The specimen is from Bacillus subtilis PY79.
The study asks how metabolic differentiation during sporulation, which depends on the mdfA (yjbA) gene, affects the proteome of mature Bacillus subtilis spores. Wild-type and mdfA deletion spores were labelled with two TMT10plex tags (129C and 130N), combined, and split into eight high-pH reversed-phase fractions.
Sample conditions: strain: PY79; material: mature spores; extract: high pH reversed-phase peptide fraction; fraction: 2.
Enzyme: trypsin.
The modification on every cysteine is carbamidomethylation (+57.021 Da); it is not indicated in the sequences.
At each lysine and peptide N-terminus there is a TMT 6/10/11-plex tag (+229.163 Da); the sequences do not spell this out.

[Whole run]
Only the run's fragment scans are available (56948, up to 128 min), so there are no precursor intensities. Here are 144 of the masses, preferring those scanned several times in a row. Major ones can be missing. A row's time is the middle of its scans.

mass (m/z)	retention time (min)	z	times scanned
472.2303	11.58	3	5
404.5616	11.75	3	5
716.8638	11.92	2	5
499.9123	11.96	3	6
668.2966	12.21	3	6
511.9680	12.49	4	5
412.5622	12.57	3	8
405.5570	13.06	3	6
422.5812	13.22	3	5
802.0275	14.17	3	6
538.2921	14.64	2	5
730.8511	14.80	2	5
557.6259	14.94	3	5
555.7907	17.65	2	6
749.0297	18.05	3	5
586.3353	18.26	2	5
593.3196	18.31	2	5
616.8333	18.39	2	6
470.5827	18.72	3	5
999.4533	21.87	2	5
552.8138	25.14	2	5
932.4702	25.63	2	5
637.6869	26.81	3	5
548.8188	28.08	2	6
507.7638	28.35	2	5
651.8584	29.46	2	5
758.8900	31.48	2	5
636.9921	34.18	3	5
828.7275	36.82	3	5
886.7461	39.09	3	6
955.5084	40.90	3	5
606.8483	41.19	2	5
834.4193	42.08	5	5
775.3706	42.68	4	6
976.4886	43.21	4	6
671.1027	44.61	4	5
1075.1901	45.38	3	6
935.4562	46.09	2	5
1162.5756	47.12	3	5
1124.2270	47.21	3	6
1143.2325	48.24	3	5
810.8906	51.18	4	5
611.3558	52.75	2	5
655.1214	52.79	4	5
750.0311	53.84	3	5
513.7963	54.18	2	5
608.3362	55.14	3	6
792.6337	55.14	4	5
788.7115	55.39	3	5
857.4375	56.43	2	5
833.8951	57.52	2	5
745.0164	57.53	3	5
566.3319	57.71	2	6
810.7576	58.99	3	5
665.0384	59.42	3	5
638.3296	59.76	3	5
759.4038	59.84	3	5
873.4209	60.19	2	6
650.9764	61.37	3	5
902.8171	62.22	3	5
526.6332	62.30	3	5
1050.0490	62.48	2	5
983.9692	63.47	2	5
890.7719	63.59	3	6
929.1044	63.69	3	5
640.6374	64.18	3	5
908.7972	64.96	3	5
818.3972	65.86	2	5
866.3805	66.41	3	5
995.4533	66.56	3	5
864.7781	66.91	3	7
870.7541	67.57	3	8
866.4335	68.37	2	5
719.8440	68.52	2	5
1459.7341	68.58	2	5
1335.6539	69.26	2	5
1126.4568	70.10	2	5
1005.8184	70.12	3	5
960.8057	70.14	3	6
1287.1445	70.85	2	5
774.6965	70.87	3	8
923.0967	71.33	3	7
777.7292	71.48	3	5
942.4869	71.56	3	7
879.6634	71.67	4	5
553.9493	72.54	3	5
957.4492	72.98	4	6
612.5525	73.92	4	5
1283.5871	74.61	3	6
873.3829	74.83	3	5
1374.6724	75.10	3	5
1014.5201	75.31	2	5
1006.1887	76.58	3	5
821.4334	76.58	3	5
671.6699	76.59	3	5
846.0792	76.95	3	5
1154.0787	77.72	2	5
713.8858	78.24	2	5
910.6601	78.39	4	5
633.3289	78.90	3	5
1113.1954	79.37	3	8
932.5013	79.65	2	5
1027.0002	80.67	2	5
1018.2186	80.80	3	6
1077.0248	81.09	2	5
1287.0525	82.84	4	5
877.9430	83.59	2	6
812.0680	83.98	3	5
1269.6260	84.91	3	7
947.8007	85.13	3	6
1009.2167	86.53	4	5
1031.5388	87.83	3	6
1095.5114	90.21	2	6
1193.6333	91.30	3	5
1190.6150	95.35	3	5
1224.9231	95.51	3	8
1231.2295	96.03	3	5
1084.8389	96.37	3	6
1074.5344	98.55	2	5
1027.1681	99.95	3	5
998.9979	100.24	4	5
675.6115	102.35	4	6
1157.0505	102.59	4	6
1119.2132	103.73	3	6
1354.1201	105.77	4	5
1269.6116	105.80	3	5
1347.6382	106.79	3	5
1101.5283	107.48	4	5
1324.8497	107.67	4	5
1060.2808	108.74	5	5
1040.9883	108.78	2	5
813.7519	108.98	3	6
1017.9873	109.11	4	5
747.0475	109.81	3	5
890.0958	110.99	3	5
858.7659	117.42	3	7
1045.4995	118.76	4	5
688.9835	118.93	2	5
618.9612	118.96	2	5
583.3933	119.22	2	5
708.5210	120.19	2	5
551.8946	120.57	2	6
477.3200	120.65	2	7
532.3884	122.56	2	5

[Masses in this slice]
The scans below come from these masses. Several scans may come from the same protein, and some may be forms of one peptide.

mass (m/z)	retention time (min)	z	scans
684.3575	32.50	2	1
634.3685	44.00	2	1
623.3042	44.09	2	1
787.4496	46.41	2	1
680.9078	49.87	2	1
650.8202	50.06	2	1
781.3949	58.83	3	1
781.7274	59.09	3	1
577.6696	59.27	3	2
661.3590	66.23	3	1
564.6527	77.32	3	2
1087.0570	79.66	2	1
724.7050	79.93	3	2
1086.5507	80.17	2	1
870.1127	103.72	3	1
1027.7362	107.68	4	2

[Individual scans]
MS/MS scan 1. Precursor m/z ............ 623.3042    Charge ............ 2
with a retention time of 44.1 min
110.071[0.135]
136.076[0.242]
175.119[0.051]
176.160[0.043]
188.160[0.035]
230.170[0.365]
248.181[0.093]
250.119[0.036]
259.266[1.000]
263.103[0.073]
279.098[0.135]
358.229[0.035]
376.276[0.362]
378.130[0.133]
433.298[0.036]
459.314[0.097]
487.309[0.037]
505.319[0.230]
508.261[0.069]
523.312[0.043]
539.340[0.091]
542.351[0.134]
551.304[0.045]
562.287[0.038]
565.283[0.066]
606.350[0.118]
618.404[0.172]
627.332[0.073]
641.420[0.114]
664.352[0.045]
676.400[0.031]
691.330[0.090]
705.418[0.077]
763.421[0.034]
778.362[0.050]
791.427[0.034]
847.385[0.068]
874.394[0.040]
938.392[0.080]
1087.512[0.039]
Call: unassigned

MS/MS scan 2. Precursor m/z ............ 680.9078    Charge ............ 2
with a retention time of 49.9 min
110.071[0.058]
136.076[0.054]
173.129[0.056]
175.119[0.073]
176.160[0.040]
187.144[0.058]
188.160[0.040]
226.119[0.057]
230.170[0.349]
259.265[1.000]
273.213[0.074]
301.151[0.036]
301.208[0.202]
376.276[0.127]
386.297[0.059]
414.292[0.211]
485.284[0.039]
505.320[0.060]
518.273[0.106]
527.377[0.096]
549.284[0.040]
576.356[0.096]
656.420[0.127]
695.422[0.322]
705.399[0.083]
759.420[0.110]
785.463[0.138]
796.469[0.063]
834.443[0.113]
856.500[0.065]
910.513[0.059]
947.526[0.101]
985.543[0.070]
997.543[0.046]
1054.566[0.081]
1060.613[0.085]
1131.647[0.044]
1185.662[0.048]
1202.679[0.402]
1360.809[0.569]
Call: ALIEEAEK 99%
Protein: Putative aspartate aminotransferase YhdR (yhdR, O07587)
Peaks accounted for:
110.071[0.058] ?
136.076[0.054] ?
173.129[0.056] ?
175.119[0.073] ?
176.160[0.040] ?
187.144[0.058] ?
188.160[0.040] ?
226.119[0.057] ?
230.170[0.349] whole tag
259.265[1.000] ?
273.213[0.074] a1
301.151[0.036] ?
301.208[0.202] b1
376.276[0.127] y1
386.297[0.059] a2
414.292[0.211] b2
485.284[0.039] ?
505.320[0.060] y2
518.273[0.106] ?
527.377[0.096] b3
549.284[0.040] ?
576.356[0.096] y3
656.420[0.127] b4
695.422[0.322] ?
705.399[0.083] y4
759.420[0.110] ?
785.463[0.138] b5
796.469[0.063] ?
834.443[0.113] y5
856.500[0.065] b6
910.513[0.059] ?
947.526[0.101] y6
985.543[0.070] b7
997.543[0.046] ?
1054.566[0.081] ?
1060.613[0.085] y7
1131.647[0.044] ?
1185.662[0.048] ?
1202.679[0.402] ?
1360.809[0.569] prec

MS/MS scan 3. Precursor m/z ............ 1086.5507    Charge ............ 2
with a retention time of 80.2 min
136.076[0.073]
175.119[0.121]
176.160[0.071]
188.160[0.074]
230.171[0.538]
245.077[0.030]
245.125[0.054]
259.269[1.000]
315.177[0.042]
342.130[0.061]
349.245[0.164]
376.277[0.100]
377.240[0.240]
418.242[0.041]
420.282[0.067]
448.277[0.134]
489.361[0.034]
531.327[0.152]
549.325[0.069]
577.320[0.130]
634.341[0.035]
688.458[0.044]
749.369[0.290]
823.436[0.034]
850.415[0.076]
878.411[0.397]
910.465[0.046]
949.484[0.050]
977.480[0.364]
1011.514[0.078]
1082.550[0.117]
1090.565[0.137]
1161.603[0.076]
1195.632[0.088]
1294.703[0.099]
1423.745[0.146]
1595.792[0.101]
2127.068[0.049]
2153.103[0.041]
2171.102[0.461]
Call: FAEGDEVIATSYELGVSR 99%
Protein: Putative quinone oxidoreductase YhfP (yhfP, O07615)
Peaks accounted for:
136.076[0.073] imm. Y
175.119[0.121] y1
176.160[0.071] ?
188.160[0.074] ?
230.171[0.538] whole tag
245.077[0.030] int. DE
245.125[0.054] y2-NH3
259.269[1.000] ?
315.177[0.042] ?
342.130[0.061] ?
349.245[0.164] a1
376.277[0.100] ?
377.240[0.240] b1
418.242[0.041] y4
420.282[0.067] a2
448.277[0.134] b2
489.361[0.034] ?
531.327[0.152] y5
549.325[0.069] a3
577.320[0.130] b3
634.341[0.035] b4
688.458[0.044] ?
749.369[0.290] b5
823.436[0.034] y7
850.415[0.076] a6
878.411[0.397] b6
910.465[0.046] y8
949.484[0.050] a7
977.480[0.364] b7
1011.514[0.078] y9
1082.550[0.117] y10
1090.565[0.137] b8
1161.603[0.076] b9
1195.632[0.088] y11
1294.703[0.099] y12
1423.745[0.146] y13
1595.792[0.101] y15
2127.068[0.049] ?
2153.103[0.041] ?
2171.102[0.461] ?

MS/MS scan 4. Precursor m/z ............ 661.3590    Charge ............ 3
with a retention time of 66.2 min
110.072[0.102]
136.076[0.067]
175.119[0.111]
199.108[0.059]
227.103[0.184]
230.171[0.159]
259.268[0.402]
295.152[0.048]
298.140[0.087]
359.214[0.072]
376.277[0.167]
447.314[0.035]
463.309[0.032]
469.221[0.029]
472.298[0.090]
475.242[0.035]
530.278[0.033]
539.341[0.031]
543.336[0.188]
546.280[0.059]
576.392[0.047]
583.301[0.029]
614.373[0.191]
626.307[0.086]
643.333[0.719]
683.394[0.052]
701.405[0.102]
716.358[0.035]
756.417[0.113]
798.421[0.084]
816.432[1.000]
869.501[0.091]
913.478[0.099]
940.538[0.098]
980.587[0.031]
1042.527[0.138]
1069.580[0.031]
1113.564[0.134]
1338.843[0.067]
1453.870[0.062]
Call: EIAASDPEALIPAYHR 99%
Protein: Uncharacterized protein YwqB (ywqB, P96714)
Peaks accounted for:
110.072[0.102] imm. H
136.076[0.067] imm. Y
175.119[0.111] y1
199.108[0.059] int. PE-CO
227.103[0.184] int. PE
230.171[0.159] whole tag
259.268[0.402] ?
295.152[0.048] y2-NH3
298.140[0.087] int. PEA
359.214[0.072] b1
376.277[0.167] ?
447.314[0.035] ?
463.309[0.032] ?
469.221[0.029] int. PAYH
472.298[0.090] b2
475.242[0.035] y3
530.278[0.033] ?
539.341[0.031] ?
543.336[0.188] b3
546.280[0.059] y4
576.392[0.047] ?
583.301[0.029] ?
614.373[0.191] b4
626.307[0.086] y5-NH3
643.333[0.719] y5
683.394[0.052] b5-H2O
701.405[0.102] b5
716.358[0.035] ?
756.417[0.113] y6
798.421[0.084] b6-H2O
816.432[1.000] b6
869.501[0.091] y7
913.478[0.099] b7
940.538[0.098] y8
980.587[0.031] ?
1042.527[0.138] b8
1069.580[0.031] y9
1113.564[0.134] b9
1338.843[0.067] ?
1453.870[0.062] ?

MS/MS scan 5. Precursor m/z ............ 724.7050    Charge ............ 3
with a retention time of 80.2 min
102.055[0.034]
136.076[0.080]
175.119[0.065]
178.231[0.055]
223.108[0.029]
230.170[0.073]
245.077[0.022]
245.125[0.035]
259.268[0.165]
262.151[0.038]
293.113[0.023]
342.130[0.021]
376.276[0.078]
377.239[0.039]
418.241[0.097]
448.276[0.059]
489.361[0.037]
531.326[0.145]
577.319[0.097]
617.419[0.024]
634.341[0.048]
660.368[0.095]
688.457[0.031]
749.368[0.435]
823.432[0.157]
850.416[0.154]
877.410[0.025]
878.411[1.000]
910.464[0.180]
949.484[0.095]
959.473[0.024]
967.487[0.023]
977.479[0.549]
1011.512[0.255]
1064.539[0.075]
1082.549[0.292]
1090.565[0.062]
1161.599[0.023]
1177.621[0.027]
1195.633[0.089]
The same neutral mass as scan 3, in a different charge state and at about the same time. Recurring here: that scan's y1, y4, y5, y7, y8, y9, y10 and y11.
Call: FAEGDEVIATSYELGVSR 99%
Protein: Putative quinone oxidoreductase YhfP (yhfP, O07615)
Peaks accounted for:
102.055[0.034] imm. E
136.076[0.080] imm. Y
175.119[0.065] y1
178.231[0.055] ?
223.108[0.029] ?
230.170[0.073] whole tag
245.077[0.022] int. DE
245.125[0.035] y2-NH3
259.268[0.165] ?
262.151[0.038] y2
293.113[0.023] int. YE
342.130[0.021] ?
376.276[0.078] ?
377.239[0.039] b1
418.241[0.097] y4
448.276[0.059] b2
489.361[0.037] ?
531.326[0.145] y5
577.319[0.097] b3
617.419[0.024] ?
634.341[0.048] b4
660.368[0.095] y6
688.457[0.031] ?
749.368[0.435] b5
823.432[0.157] y7
850.416[0.154] a6
877.410[0.025] ?
878.411[1.000] b6
910.464[0.180] y8
949.484[0.095] a7
959.473[0.024] b7-H2O
967.487[0.023] ?
977.479[0.549] b7
1011.512[0.255] y9
1064.539[0.075] y10-H2O
1082.549[0.292] y10
1090.565[0.062] b8
1161.599[0.023] b9
1177.621[0.027] y11-H2O
1195.633[0.089] y11

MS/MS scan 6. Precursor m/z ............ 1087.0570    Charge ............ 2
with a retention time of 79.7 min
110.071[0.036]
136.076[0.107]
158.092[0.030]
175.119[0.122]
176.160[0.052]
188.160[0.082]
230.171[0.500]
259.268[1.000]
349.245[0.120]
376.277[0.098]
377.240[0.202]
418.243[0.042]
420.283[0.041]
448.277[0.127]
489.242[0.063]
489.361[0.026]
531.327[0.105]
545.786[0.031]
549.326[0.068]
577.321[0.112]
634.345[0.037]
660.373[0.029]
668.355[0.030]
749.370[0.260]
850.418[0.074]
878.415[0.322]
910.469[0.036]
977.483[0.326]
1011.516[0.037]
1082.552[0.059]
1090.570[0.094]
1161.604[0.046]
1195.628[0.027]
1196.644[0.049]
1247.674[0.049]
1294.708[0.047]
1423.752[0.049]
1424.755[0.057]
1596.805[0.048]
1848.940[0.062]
Call: FAEGDEVIATSYELGVSR isolated at M+1 99%
Protein: Putative quinone oxidoreductase YhfP (yhfP, O07615)
Peaks accounted for:
110.071[0.036] ?
136.076[0.107] imm. Y
158.092[0.030] y1-NH3
175.119[0.122] y1
176.160[0.052] ?
188.160[0.082] ?
230.171[0.500] whole tag
259.268[1.000] ?
349.245[0.120] a1
376.277[0.098] ?
377.240[0.202] b1
418.243[0.042] y4
420.283[0.041] a2
448.277[0.127] b2
489.242[0.063] ?
489.361[0.026] ?
531.327[0.105] y5
545.786[0.031] ?
549.326[0.068] a3
577.321[0.112] b3
634.345[0.037] b4
660.373[0.029] y6
668.355[0.030] ?
749.370[0.260] b5
850.418[0.074] a6
878.415[0.322] b6
910.469[0.036] y8
977.483[0.326] b7
1011.516[0.037] y9
1082.552[0.059] y10
1090.570[0.094] b8
1161.604[0.046] b9
1195.628[0.027] y11
1196.644[0.049] ?
1247.674[0.049] ?
1294.708[0.047] y12
1423.752[0.049] y13
1424.755[0.057] y13 isotope
1596.805[0.048] ?
1848.940[0.062] ?

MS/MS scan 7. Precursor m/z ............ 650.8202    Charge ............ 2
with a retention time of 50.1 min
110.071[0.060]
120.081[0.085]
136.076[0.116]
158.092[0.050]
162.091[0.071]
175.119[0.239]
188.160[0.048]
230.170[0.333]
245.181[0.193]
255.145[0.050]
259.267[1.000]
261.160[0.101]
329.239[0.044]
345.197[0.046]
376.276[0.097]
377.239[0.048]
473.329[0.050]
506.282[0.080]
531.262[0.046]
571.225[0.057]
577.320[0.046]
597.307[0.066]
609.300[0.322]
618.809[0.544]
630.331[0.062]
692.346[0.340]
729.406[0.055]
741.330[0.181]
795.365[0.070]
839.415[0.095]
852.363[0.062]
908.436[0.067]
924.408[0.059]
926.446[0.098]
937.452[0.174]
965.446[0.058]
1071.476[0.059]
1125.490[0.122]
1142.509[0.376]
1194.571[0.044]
Call: FEADFSAER 99%
Protein: Putative aspartate aminotransferase YhdR (yhdR, O07587)
Peaks accounted for:
110.071[0.060] ?
120.081[0.085] imm. F
136.076[0.116] ?
158.092[0.050] y1-NH3
162.091[0.071] ?
175.119[0.239] y1
188.160[0.048] ?
230.170[0.333] whole tag
245.181[0.193] ?
255.145[0.050] ?
259.267[1.000] ?
261.160[0.101] ?
329.239[0.044] ?
345.197[0.046] ?
376.276[0.097] ?
377.239[0.048] b1
473.329[0.050] ?
506.282[0.080] b2
531.262[0.046] ?
571.225[0.057] ?
577.320[0.046] b3
597.307[0.066] ?
609.300[0.322] y5
618.809[0.544] ?
630.331[0.062] ?
692.346[0.340] b4
729.406[0.055] ?
741.330[0.181] ?
795.365[0.070] y7
839.415[0.095] b5
852.363[0.062] ?
908.436[0.067] b6-H2O
924.408[0.059] y8
926.446[0.098] b6
937.452[0.174] ?
965.446[0.058] ?
1071.476[0.059] ?
1125.490[0.122] ?
1142.509[0.376] ?
1194.571[0.044] ?

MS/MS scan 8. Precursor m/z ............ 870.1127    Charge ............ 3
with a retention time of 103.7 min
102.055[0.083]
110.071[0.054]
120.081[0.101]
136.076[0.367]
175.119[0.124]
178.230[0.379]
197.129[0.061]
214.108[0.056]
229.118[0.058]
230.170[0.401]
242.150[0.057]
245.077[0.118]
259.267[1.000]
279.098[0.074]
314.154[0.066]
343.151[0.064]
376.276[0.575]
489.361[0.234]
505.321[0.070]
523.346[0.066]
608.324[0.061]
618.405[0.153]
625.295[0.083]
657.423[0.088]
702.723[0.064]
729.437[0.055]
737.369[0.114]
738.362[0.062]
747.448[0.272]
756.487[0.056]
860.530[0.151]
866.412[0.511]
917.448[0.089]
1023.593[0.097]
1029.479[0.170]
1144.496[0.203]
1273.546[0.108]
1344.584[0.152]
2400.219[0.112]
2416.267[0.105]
Call: YTNEEYDEALQYIEELK 90%
Protein: Uncharacterized protein YwgA (ywgA, P71046)
Peaks accounted for:
102.055[0.083] imm. E
110.071[0.054] ?
120.081[0.101] ?
136.076[0.367] imm. Y
175.119[0.124] ?
178.230[0.379] ?
197.129[0.061] ?
214.108[0.056] ?
229.118[0.058] ?
230.170[0.401] whole tag
242.150[0.057] int. LQ
245.077[0.118] int. DE
259.267[1.000] ?
279.098[0.074] int. YD
314.154[0.066] ?
343.151[0.064] ?
376.276[0.575] y1
489.361[0.234] y2
505.321[0.070] ?
523.346[0.066] ?
608.324[0.061] b3
618.405[0.153] y3
625.295[0.083] ?
657.423[0.088] ?
702.723[0.064] ?
729.437[0.055] y4-H2O
737.369[0.114] b4
738.362[0.062] ?
747.448[0.272] y4
756.487[0.056] ?
860.530[0.151] y5
866.412[0.511] b5
917.448[0.089] ?
1023.593[0.097] y6
1029.479[0.170] b6
1144.496[0.203] b7
1273.546[0.108] b8
1344.584[0.152] b9
2400.219[0.112] ?
2416.267[0.105] ?

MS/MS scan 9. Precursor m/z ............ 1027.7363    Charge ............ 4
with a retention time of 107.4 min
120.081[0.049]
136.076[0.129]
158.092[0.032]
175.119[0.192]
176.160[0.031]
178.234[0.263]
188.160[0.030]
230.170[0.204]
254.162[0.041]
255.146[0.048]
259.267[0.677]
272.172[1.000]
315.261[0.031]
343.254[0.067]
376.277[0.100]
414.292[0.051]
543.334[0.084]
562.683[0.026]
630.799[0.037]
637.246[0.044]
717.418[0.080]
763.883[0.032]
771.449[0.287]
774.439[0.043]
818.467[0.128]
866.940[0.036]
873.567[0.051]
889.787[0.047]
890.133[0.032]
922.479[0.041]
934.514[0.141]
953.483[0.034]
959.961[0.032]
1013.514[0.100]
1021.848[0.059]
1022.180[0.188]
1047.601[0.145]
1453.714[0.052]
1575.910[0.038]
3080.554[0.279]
Call: unassigned

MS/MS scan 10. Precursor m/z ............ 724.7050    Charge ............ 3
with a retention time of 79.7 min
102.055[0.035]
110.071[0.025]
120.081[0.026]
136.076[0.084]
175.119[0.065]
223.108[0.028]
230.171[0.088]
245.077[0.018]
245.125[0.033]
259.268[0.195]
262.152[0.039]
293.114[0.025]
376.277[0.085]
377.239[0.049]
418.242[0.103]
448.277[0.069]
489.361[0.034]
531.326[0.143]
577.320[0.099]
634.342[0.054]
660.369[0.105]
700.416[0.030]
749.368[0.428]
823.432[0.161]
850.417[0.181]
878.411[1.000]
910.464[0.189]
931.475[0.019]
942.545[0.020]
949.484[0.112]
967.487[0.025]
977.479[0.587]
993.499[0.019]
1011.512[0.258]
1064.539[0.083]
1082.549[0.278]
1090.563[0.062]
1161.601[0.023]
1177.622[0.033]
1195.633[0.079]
The same precursor as scan 5. Recurring here: scan 5's y4, y5, y6, y7, y8, y9, y10 and y11.
Call: FAEGDEVIATSYELGVSR 99%
Protein: Putative quinone oxidoreductase YhfP (yhfP, O07615)
Peaks accounted for:
102.055[0.035] imm. E
110.071[0.025] ?
120.081[0.026] imm. F
136.076[0.084] imm. Y
175.119[0.065] y1
223.108[0.028] ?
230.171[0.088] whole tag
245.077[0.018] int. DE
245.125[0.033] y2-NH3
259.268[0.195] ?
262.152[0.039] y2
293.114[0.025] int. YE
376.277[0.085] ?
377.239[0.049] b1
418.242[0.103] y4
448.277[0.069] b2
489.361[0.034] ?
531.326[0.143] y5
577.320[0.099] b3
634.342[0.054] b4
660.369[0.105] y6
700.416[0.030] ?
749.368[0.428] b5
823.432[0.161] y7
850.417[0.181] a6
878.411[1.000] b6
910.464[0.189] y8
931.475[0.019] ?
942.545[0.020] ?
949.484[0.112] a7
967.487[0.025] ?
977.479[0.587] b7
993.499[0.019] y9-H2O
1011.512[0.258] y9
1064.539[0.083] y10-H2O
1082.549[0.278] y10
1090.563[0.062] b8
1161.601[0.023] b9
1177.622[0.033] y11-H2O
1195.633[0.079] y11

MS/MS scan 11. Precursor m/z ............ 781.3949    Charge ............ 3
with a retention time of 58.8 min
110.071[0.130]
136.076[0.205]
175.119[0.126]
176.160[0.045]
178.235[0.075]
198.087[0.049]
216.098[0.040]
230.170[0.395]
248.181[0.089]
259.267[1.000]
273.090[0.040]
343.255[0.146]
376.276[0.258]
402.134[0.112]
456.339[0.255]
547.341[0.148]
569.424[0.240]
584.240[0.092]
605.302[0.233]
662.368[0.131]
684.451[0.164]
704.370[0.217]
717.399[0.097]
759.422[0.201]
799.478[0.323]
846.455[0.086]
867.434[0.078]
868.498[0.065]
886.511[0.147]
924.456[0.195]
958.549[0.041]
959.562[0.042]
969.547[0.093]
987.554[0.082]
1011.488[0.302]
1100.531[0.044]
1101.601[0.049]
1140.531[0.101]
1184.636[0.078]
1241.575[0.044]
Call: LILN[+0.9840]DSTNTESGYVSNQTR 99%
Protein: Membrane protein NfeD1b (nfeD1, P54465)
Peaks accounted for:
110.071[0.130] ?
136.076[0.205] imm. Y
175.119[0.126] y1
176.160[0.045] ?
178.235[0.075] ?
198.087[0.049] int. TN-H2O
216.098[0.040] int. TN
230.170[0.395] whole tag
248.181[0.089] ?
259.267[1.000] ?
273.090[0.040] ?
343.255[0.146] b1
376.276[0.258] ?
402.134[0.112] ?
456.339[0.255] b2
547.341[0.148] ?
569.424[0.240] b3
584.240[0.092] ?
605.302[0.233] y5
662.368[0.131] ?
684.451[0.164] b4
704.370[0.217] y6
717.399[0.097] ?
759.422[0.201] ?
799.478[0.323] b5
846.455[0.086] ?
867.434[0.078] y7
868.498[0.065] b6-H2O
886.511[0.147] b6
924.456[0.195] y8
958.549[0.041] ?
959.562[0.042] a7
969.547[0.093] b7-H2O
987.554[0.082] b7
1011.488[0.302] y9
1100.531[0.044] ?
1101.601[0.049] b8
1140.531[0.101] y10
1184.636[0.078] b9-H2O
1241.575[0.044] y11

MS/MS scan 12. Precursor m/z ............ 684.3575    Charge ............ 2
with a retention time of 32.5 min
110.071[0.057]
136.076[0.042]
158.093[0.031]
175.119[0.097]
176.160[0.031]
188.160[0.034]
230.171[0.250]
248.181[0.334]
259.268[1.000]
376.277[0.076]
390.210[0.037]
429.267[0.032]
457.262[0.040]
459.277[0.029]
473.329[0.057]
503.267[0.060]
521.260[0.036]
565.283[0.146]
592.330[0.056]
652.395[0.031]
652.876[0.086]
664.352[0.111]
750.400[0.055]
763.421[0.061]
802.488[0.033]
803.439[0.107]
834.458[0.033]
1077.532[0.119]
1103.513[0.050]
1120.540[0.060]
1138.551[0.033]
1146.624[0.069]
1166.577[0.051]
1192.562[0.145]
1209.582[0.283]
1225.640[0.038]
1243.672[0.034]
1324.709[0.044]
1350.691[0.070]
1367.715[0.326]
Call: GYDVVASTGNR 90%
Protein: Putative quinone oxidoreductase YhfP (yhfP, O07615)
Peaks accounted for:
110.071[0.057] ?
136.076[0.042] imm. Y
158.093[0.031] y1-NH3
175.119[0.097] y1
176.160[0.031] ?
188.160[0.034] ?
230.171[0.250] whole tag
248.181[0.334] ?
259.268[1.000] ?
376.277[0.076] ?
390.210[0.037] ?
429.267[0.032] ?
457.262[0.040] ?
459.277[0.029] ?
473.329[0.057] ?
503.267[0.060] ?
521.260[0.036] ?
565.283[0.146] b3
592.330[0.056] ?
652.395[0.031] ?
652.876[0.086] ?
664.352[0.111] b4
750.400[0.055] ?
763.421[0.061] b5
802.488[0.033] ?
803.439[0.107] y8
834.458[0.033] b6
1077.532[0.119] ?
1103.513[0.050] ?
1120.540[0.060] ?
1138.551[0.033] ?
1146.624[0.069] ?
1166.577[0.051] ?
1192.562[0.145] ?
1209.582[0.283] ?
1225.640[0.038] ?
1243.672[0.034] ?
1324.709[0.044] ?
1350.691[0.070] ?
1367.715[0.326] prec

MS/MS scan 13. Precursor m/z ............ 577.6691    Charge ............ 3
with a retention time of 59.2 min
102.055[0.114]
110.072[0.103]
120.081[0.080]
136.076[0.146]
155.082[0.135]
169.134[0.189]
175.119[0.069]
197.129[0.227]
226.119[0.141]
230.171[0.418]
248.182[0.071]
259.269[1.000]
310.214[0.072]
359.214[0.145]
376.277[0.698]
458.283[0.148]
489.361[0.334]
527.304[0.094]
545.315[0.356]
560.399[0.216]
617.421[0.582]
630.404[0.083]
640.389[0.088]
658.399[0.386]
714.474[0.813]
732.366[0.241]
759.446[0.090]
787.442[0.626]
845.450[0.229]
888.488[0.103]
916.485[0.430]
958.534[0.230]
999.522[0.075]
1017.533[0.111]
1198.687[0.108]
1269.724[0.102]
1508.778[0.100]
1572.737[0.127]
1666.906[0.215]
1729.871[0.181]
Call: EVSLEETPGALK 99%
Protein: Putative quinone oxidoreductase YhfP (yhfP, O07615)
Peaks accounted for:
102.055[0.114] imm. E
110.072[0.103] ?
120.081[0.080] ?
136.076[0.146] ?
155.082[0.135] int. PG
169.134[0.189] ?
175.119[0.069] ?
197.129[0.227] ?
226.119[0.141] int. PGA
230.171[0.418] whole tag
248.182[0.071] ?
259.269[1.000] ?
310.214[0.072] ?
359.214[0.145] b1
376.277[0.698] y1
458.283[0.148] b2
489.361[0.334] y2
527.304[0.094] b3-H2O
545.315[0.356] b3
560.399[0.216] y3
617.421[0.582] y4
630.404[0.083] a4
640.389[0.088] b4-H2O
658.399[0.386] b4
714.474[0.813] y5
732.366[0.241] ?
759.446[0.090] a5
787.442[0.626] b5
845.450[0.229] ?
888.488[0.103] a6
916.485[0.430] b6
958.534[0.230] ?
999.522[0.075] b7-H2O
1017.533[0.111] b7
1198.687[0.108] ?
1269.724[0.102] ?
1508.778[0.100] ?
1572.737[0.127] ?
1666.906[0.215] ?
1729.871[0.181] ?

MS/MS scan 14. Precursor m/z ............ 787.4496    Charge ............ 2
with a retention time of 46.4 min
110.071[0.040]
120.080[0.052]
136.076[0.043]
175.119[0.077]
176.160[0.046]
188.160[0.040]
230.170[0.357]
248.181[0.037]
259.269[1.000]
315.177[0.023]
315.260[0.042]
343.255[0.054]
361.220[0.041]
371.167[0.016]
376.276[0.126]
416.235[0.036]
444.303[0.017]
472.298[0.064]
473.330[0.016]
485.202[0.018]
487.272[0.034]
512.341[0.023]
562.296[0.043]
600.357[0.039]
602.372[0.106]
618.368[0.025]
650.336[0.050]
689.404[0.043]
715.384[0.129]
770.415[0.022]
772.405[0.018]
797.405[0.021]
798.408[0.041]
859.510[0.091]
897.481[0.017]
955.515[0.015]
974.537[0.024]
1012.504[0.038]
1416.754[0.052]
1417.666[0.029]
Call: LEQN[+0.9840]GLSPEK 99%
Protein: Putative quinone oxidoreductase YhfP (yhfP, O07615)
Peaks accounted for:
110.071[0.040] ?
120.080[0.052] ?
136.076[0.043] ?
175.119[0.077] ?
176.160[0.046] ?
188.160[0.040] ?
230.170[0.357] whole tag
248.181[0.037] ?
259.269[1.000] ?
315.177[0.023] ?
315.260[0.042] a1
343.255[0.054] b1
361.220[0.041] ?
371.167[0.016] ?
376.276[0.126] y1
416.235[0.036] ?
444.303[0.017] a2
472.298[0.064] b2
473.330[0.016] ?
485.202[0.018] ?
487.272[0.034] ?
512.341[0.023] ?
562.296[0.043] ?
600.357[0.039] b3
602.372[0.106] y3
618.368[0.025] ?
650.336[0.050] ?
689.404[0.043] y4
715.384[0.129] b4
770.415[0.022] ?
772.405[0.018] b5
797.405[0.021] ?
798.408[0.041] ?
859.510[0.091] y6
897.481[0.017] ?
955.515[0.015] ?
974.537[0.024] y7
1012.504[0.038] ?
1416.754[0.052] ?
1417.666[0.029] ?

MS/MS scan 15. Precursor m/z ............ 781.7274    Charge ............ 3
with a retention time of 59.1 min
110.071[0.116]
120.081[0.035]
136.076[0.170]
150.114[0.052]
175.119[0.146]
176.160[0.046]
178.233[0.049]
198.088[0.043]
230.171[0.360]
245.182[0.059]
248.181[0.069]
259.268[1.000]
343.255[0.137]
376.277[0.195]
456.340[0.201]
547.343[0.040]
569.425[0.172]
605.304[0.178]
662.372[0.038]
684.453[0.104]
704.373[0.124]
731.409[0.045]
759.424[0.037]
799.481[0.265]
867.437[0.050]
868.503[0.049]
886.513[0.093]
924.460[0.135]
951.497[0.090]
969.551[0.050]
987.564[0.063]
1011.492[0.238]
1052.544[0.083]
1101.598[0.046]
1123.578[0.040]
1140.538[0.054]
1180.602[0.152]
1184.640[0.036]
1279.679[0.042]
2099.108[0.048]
Call: LILN[+0.9840]DSTNTESGYVSNQTR isolated at M+1 90%
Protein: Membrane protein NfeD1b (nfeD1, P54465)
Peaks accounted for:
110.071[0.116] ?
120.081[0.035] ?
136.076[0.170] imm. Y
150.114[0.052] ?
175.119[0.146] y1
176.160[0.046] ?
178.233[0.049] ?
198.088[0.043] ?
230.171[0.360] whole tag
245.182[0.059] ?
248.181[0.069] ?
259.268[1.000] ?
343.255[0.137] b1
376.277[0.195] ?
456.340[0.201] b2
547.343[0.040] ?
569.425[0.172] b3
605.304[0.178] y5
662.372[0.038] ?
684.453[0.104] b4
704.373[0.124] y6
731.409[0.045] ?
759.424[0.037] ?
799.481[0.265] b5
867.437[0.050] y7
868.503[0.049] b6-H2O
886.513[0.093] b6
924.460[0.135] y8
951.497[0.090] ?
969.551[0.050] b7-H2O
987.564[0.063] b7
1011.492[0.238] y9
1052.544[0.083] ?
1101.598[0.046] b8
1123.578[0.040] ?
1140.538[0.054] y10
1180.602[0.152] ?
1184.640[0.036] b9-H2O
1279.679[0.042] ?
2099.108[0.048] ?

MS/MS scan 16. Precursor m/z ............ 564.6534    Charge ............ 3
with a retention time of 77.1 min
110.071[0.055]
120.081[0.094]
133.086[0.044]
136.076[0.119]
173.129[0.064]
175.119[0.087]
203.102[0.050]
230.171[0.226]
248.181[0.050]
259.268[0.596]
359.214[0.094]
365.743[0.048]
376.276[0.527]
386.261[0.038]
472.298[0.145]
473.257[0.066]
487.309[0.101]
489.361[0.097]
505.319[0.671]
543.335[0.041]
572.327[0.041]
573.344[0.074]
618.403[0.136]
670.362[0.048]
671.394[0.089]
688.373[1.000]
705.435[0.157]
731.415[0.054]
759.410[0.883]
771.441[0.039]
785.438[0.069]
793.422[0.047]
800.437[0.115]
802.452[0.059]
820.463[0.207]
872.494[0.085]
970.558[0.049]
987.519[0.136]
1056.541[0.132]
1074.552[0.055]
Call: ELTDAIDSLEK 99%
Protein: Carboxy-terminal processing protease CtpA (ctpA, O34666)
Peaks accounted for:
110.071[0.055] ?
120.081[0.094] ?
133.086[0.044] ?
136.076[0.119] ?
173.129[0.064] ?
175.119[0.087] ?
203.102[0.050] ?
230.171[0.226] whole tag
248.181[0.050] ?
259.268[0.596] ?
359.214[0.094] b1
365.743[0.048] ?
376.276[0.527] y1
386.261[0.038] ?
472.298[0.145] b2
473.257[0.066] ?
487.309[0.101] y2-H2O
489.361[0.097] ?
505.319[0.671] y2
543.335[0.041] ?
572.327[0.041] ?
573.344[0.074] b3
618.403[0.136] y3
670.362[0.048] b4-H2O
671.394[0.089] ?
688.373[1.000] b4
705.435[0.157] y4
731.415[0.054] a5
759.410[0.883] b5
771.441[0.039] ?
785.438[0.069] ?
793.422[0.047] ?
800.437[0.115] ?
802.452[0.059] y5-H2O
820.463[0.207] y5
872.494[0.085] b6
970.558[0.049] ?
987.519[0.136] b7
1056.541[0.132] b8-H2O
1074.552[0.055] b8

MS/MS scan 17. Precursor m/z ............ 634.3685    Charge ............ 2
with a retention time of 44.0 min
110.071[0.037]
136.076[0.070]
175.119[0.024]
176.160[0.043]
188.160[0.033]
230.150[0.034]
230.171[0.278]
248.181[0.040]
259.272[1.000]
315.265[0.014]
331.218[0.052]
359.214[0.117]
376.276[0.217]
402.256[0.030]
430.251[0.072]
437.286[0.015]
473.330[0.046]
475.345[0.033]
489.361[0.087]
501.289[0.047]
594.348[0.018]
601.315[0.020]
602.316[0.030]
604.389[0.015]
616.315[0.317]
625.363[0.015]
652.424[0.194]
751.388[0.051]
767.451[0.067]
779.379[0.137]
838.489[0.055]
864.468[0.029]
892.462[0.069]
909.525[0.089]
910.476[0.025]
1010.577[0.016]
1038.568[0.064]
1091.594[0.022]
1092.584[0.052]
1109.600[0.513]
Call: EAADYLK 99%
Protein: Putative quinone oxidoreductase YhfP (yhfP, O07615)
Peaks accounted for:
110.071[0.037] ?
136.076[0.070] imm. Y
175.119[0.024] ?
176.160[0.043] ?
188.160[0.033] ?
230.150[0.034] ?
230.171[0.278] whole tag
248.181[0.040] ?
259.272[1.000] ?
315.265[0.014] ?
331.218[0.052] a1
359.214[0.117] b1
376.276[0.217] y1
402.256[0.030] a2
430.251[0.072] b2
437.286[0.015] ?
473.330[0.046] ?
475.345[0.033] ?
489.361[0.087] y2
501.289[0.047] b3
594.348[0.018] ?
601.315[0.020] ?
602.316[0.030] ?
604.389[0.015] ?
616.315[0.317] b4
625.363[0.015] prec-H2O 2+
652.424[0.194] y3
751.388[0.051] a5
767.451[0.067] y4
779.379[0.137] b5
838.489[0.055] y5
864.468[0.029] a6
892.462[0.069] b6
909.525[0.089] y6
910.476[0.025] ?
1010.577[0.016] ?
1038.568[0.064] ?
1091.594[0.022] ?
1092.584[0.052] ?
1109.600[0.513] ?

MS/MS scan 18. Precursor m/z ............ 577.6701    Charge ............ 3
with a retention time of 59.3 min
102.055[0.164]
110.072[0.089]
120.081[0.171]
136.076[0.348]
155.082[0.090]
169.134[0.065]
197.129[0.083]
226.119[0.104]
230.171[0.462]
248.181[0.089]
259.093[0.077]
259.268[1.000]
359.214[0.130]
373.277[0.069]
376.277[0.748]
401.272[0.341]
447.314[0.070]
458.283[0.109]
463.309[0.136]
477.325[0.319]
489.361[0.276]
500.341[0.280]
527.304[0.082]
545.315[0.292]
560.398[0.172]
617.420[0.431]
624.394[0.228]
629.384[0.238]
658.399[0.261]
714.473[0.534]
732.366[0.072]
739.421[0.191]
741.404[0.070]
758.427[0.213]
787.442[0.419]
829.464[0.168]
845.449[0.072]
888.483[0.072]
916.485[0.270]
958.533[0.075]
Same precursor as scan 13 and at about the same time. The peaks in common include that scan's b4, b5, b6, y1, y2, y3, y4 and y5.
Call: EVSLEETPGALK 99%
Protein: Putative quinone oxidoreductase YhfP (yhfP, O07615)
Peaks accounted for:
102.055[0.164] imm. E
110.072[0.089] ?
120.081[0.171] ?
136.076[0.348] ?
155.082[0.090] int. PG
169.134[0.065] ?
197.129[0.083] ?
226.119[0.104] int. PGA
230.171[0.462] whole tag
248.181[0.089] ?
259.093[0.077] int. EE
259.268[1.000] ?
359.214[0.130] b1
373.277[0.069] ?
376.277[0.748] y1
401.272[0.341] ?
447.314[0.070] ?
458.283[0.109] b2
463.309[0.136] ?
477.325[0.319] ?
489.361[0.276] y2
500.341[0.280] ?
527.304[0.082] b3-H2O
545.315[0.292] b3
560.398[0.172] y3
617.420[0.431] y4
624.394[0.228] ?
629.384[0.238] ?
658.399[0.261] b4
714.473[0.534] y5
732.366[0.072] ?
739.421[0.191] ?
741.404[0.070] ?
758.427[0.213] ?
787.442[0.419] b5
829.464[0.168] ?
845.449[0.072] ?
888.483[0.072] ?
916.485[0.270] b6
958.533[0.075] ?

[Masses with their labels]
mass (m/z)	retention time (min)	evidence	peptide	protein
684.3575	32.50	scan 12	GYDVVASTGNR	yhfP
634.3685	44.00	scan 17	EAADYLK	yhfP
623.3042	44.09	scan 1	unknown	-
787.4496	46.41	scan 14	LEQN[+0.9840]GLSPEK	yhfP
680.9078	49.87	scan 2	ALIEEAEK	yhdR
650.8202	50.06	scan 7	FEADFSAER	yhdR
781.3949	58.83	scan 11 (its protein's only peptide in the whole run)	LILN[+0.9840]DSTNTESGYVSNQTR	nfeD1 (rests on one peptide)
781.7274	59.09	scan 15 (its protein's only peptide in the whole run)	LILN[+0.9840]DSTNTESGYVSNQTR isolated at M+1	nfeD1 (rests on one peptide)
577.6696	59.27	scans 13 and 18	EVSLEETPGALK	yhfP
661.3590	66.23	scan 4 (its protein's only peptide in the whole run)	EIAASDPEALIPAYHR	ywqB (rests on one peptide)
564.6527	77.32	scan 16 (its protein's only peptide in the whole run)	ELTDAIDSLEK	ctpA (rests on one peptide)
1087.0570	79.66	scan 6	FAEGDEVIATSYELGVSR isolated at M+1	yhfP
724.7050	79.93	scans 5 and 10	FAEGDEVIATSYELGVSR	yhfP
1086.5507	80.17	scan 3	FAEGDEVIATSYELGVSR	yhfP
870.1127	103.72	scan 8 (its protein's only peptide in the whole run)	YTNEEYDEALQYIEELK	ywgA (rests on one peptide)
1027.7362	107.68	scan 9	unknown	-

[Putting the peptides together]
- Scans 2 and 7: 2 peptides of Putative aspartate aminotransferase YhdR (yhdR, O07587). These scans cover residues 58-65 and 91-99 of its 393 residues.
- Scans 3, 5, 6, 10, 12, 13, 14, 17 and 18: 5 peptides of Putative quinone oxidoreductase YhfP (yhfP, O07615). These scans cover residues 81-98, 142-151, 175-192 and 304-315 of its 330 residues.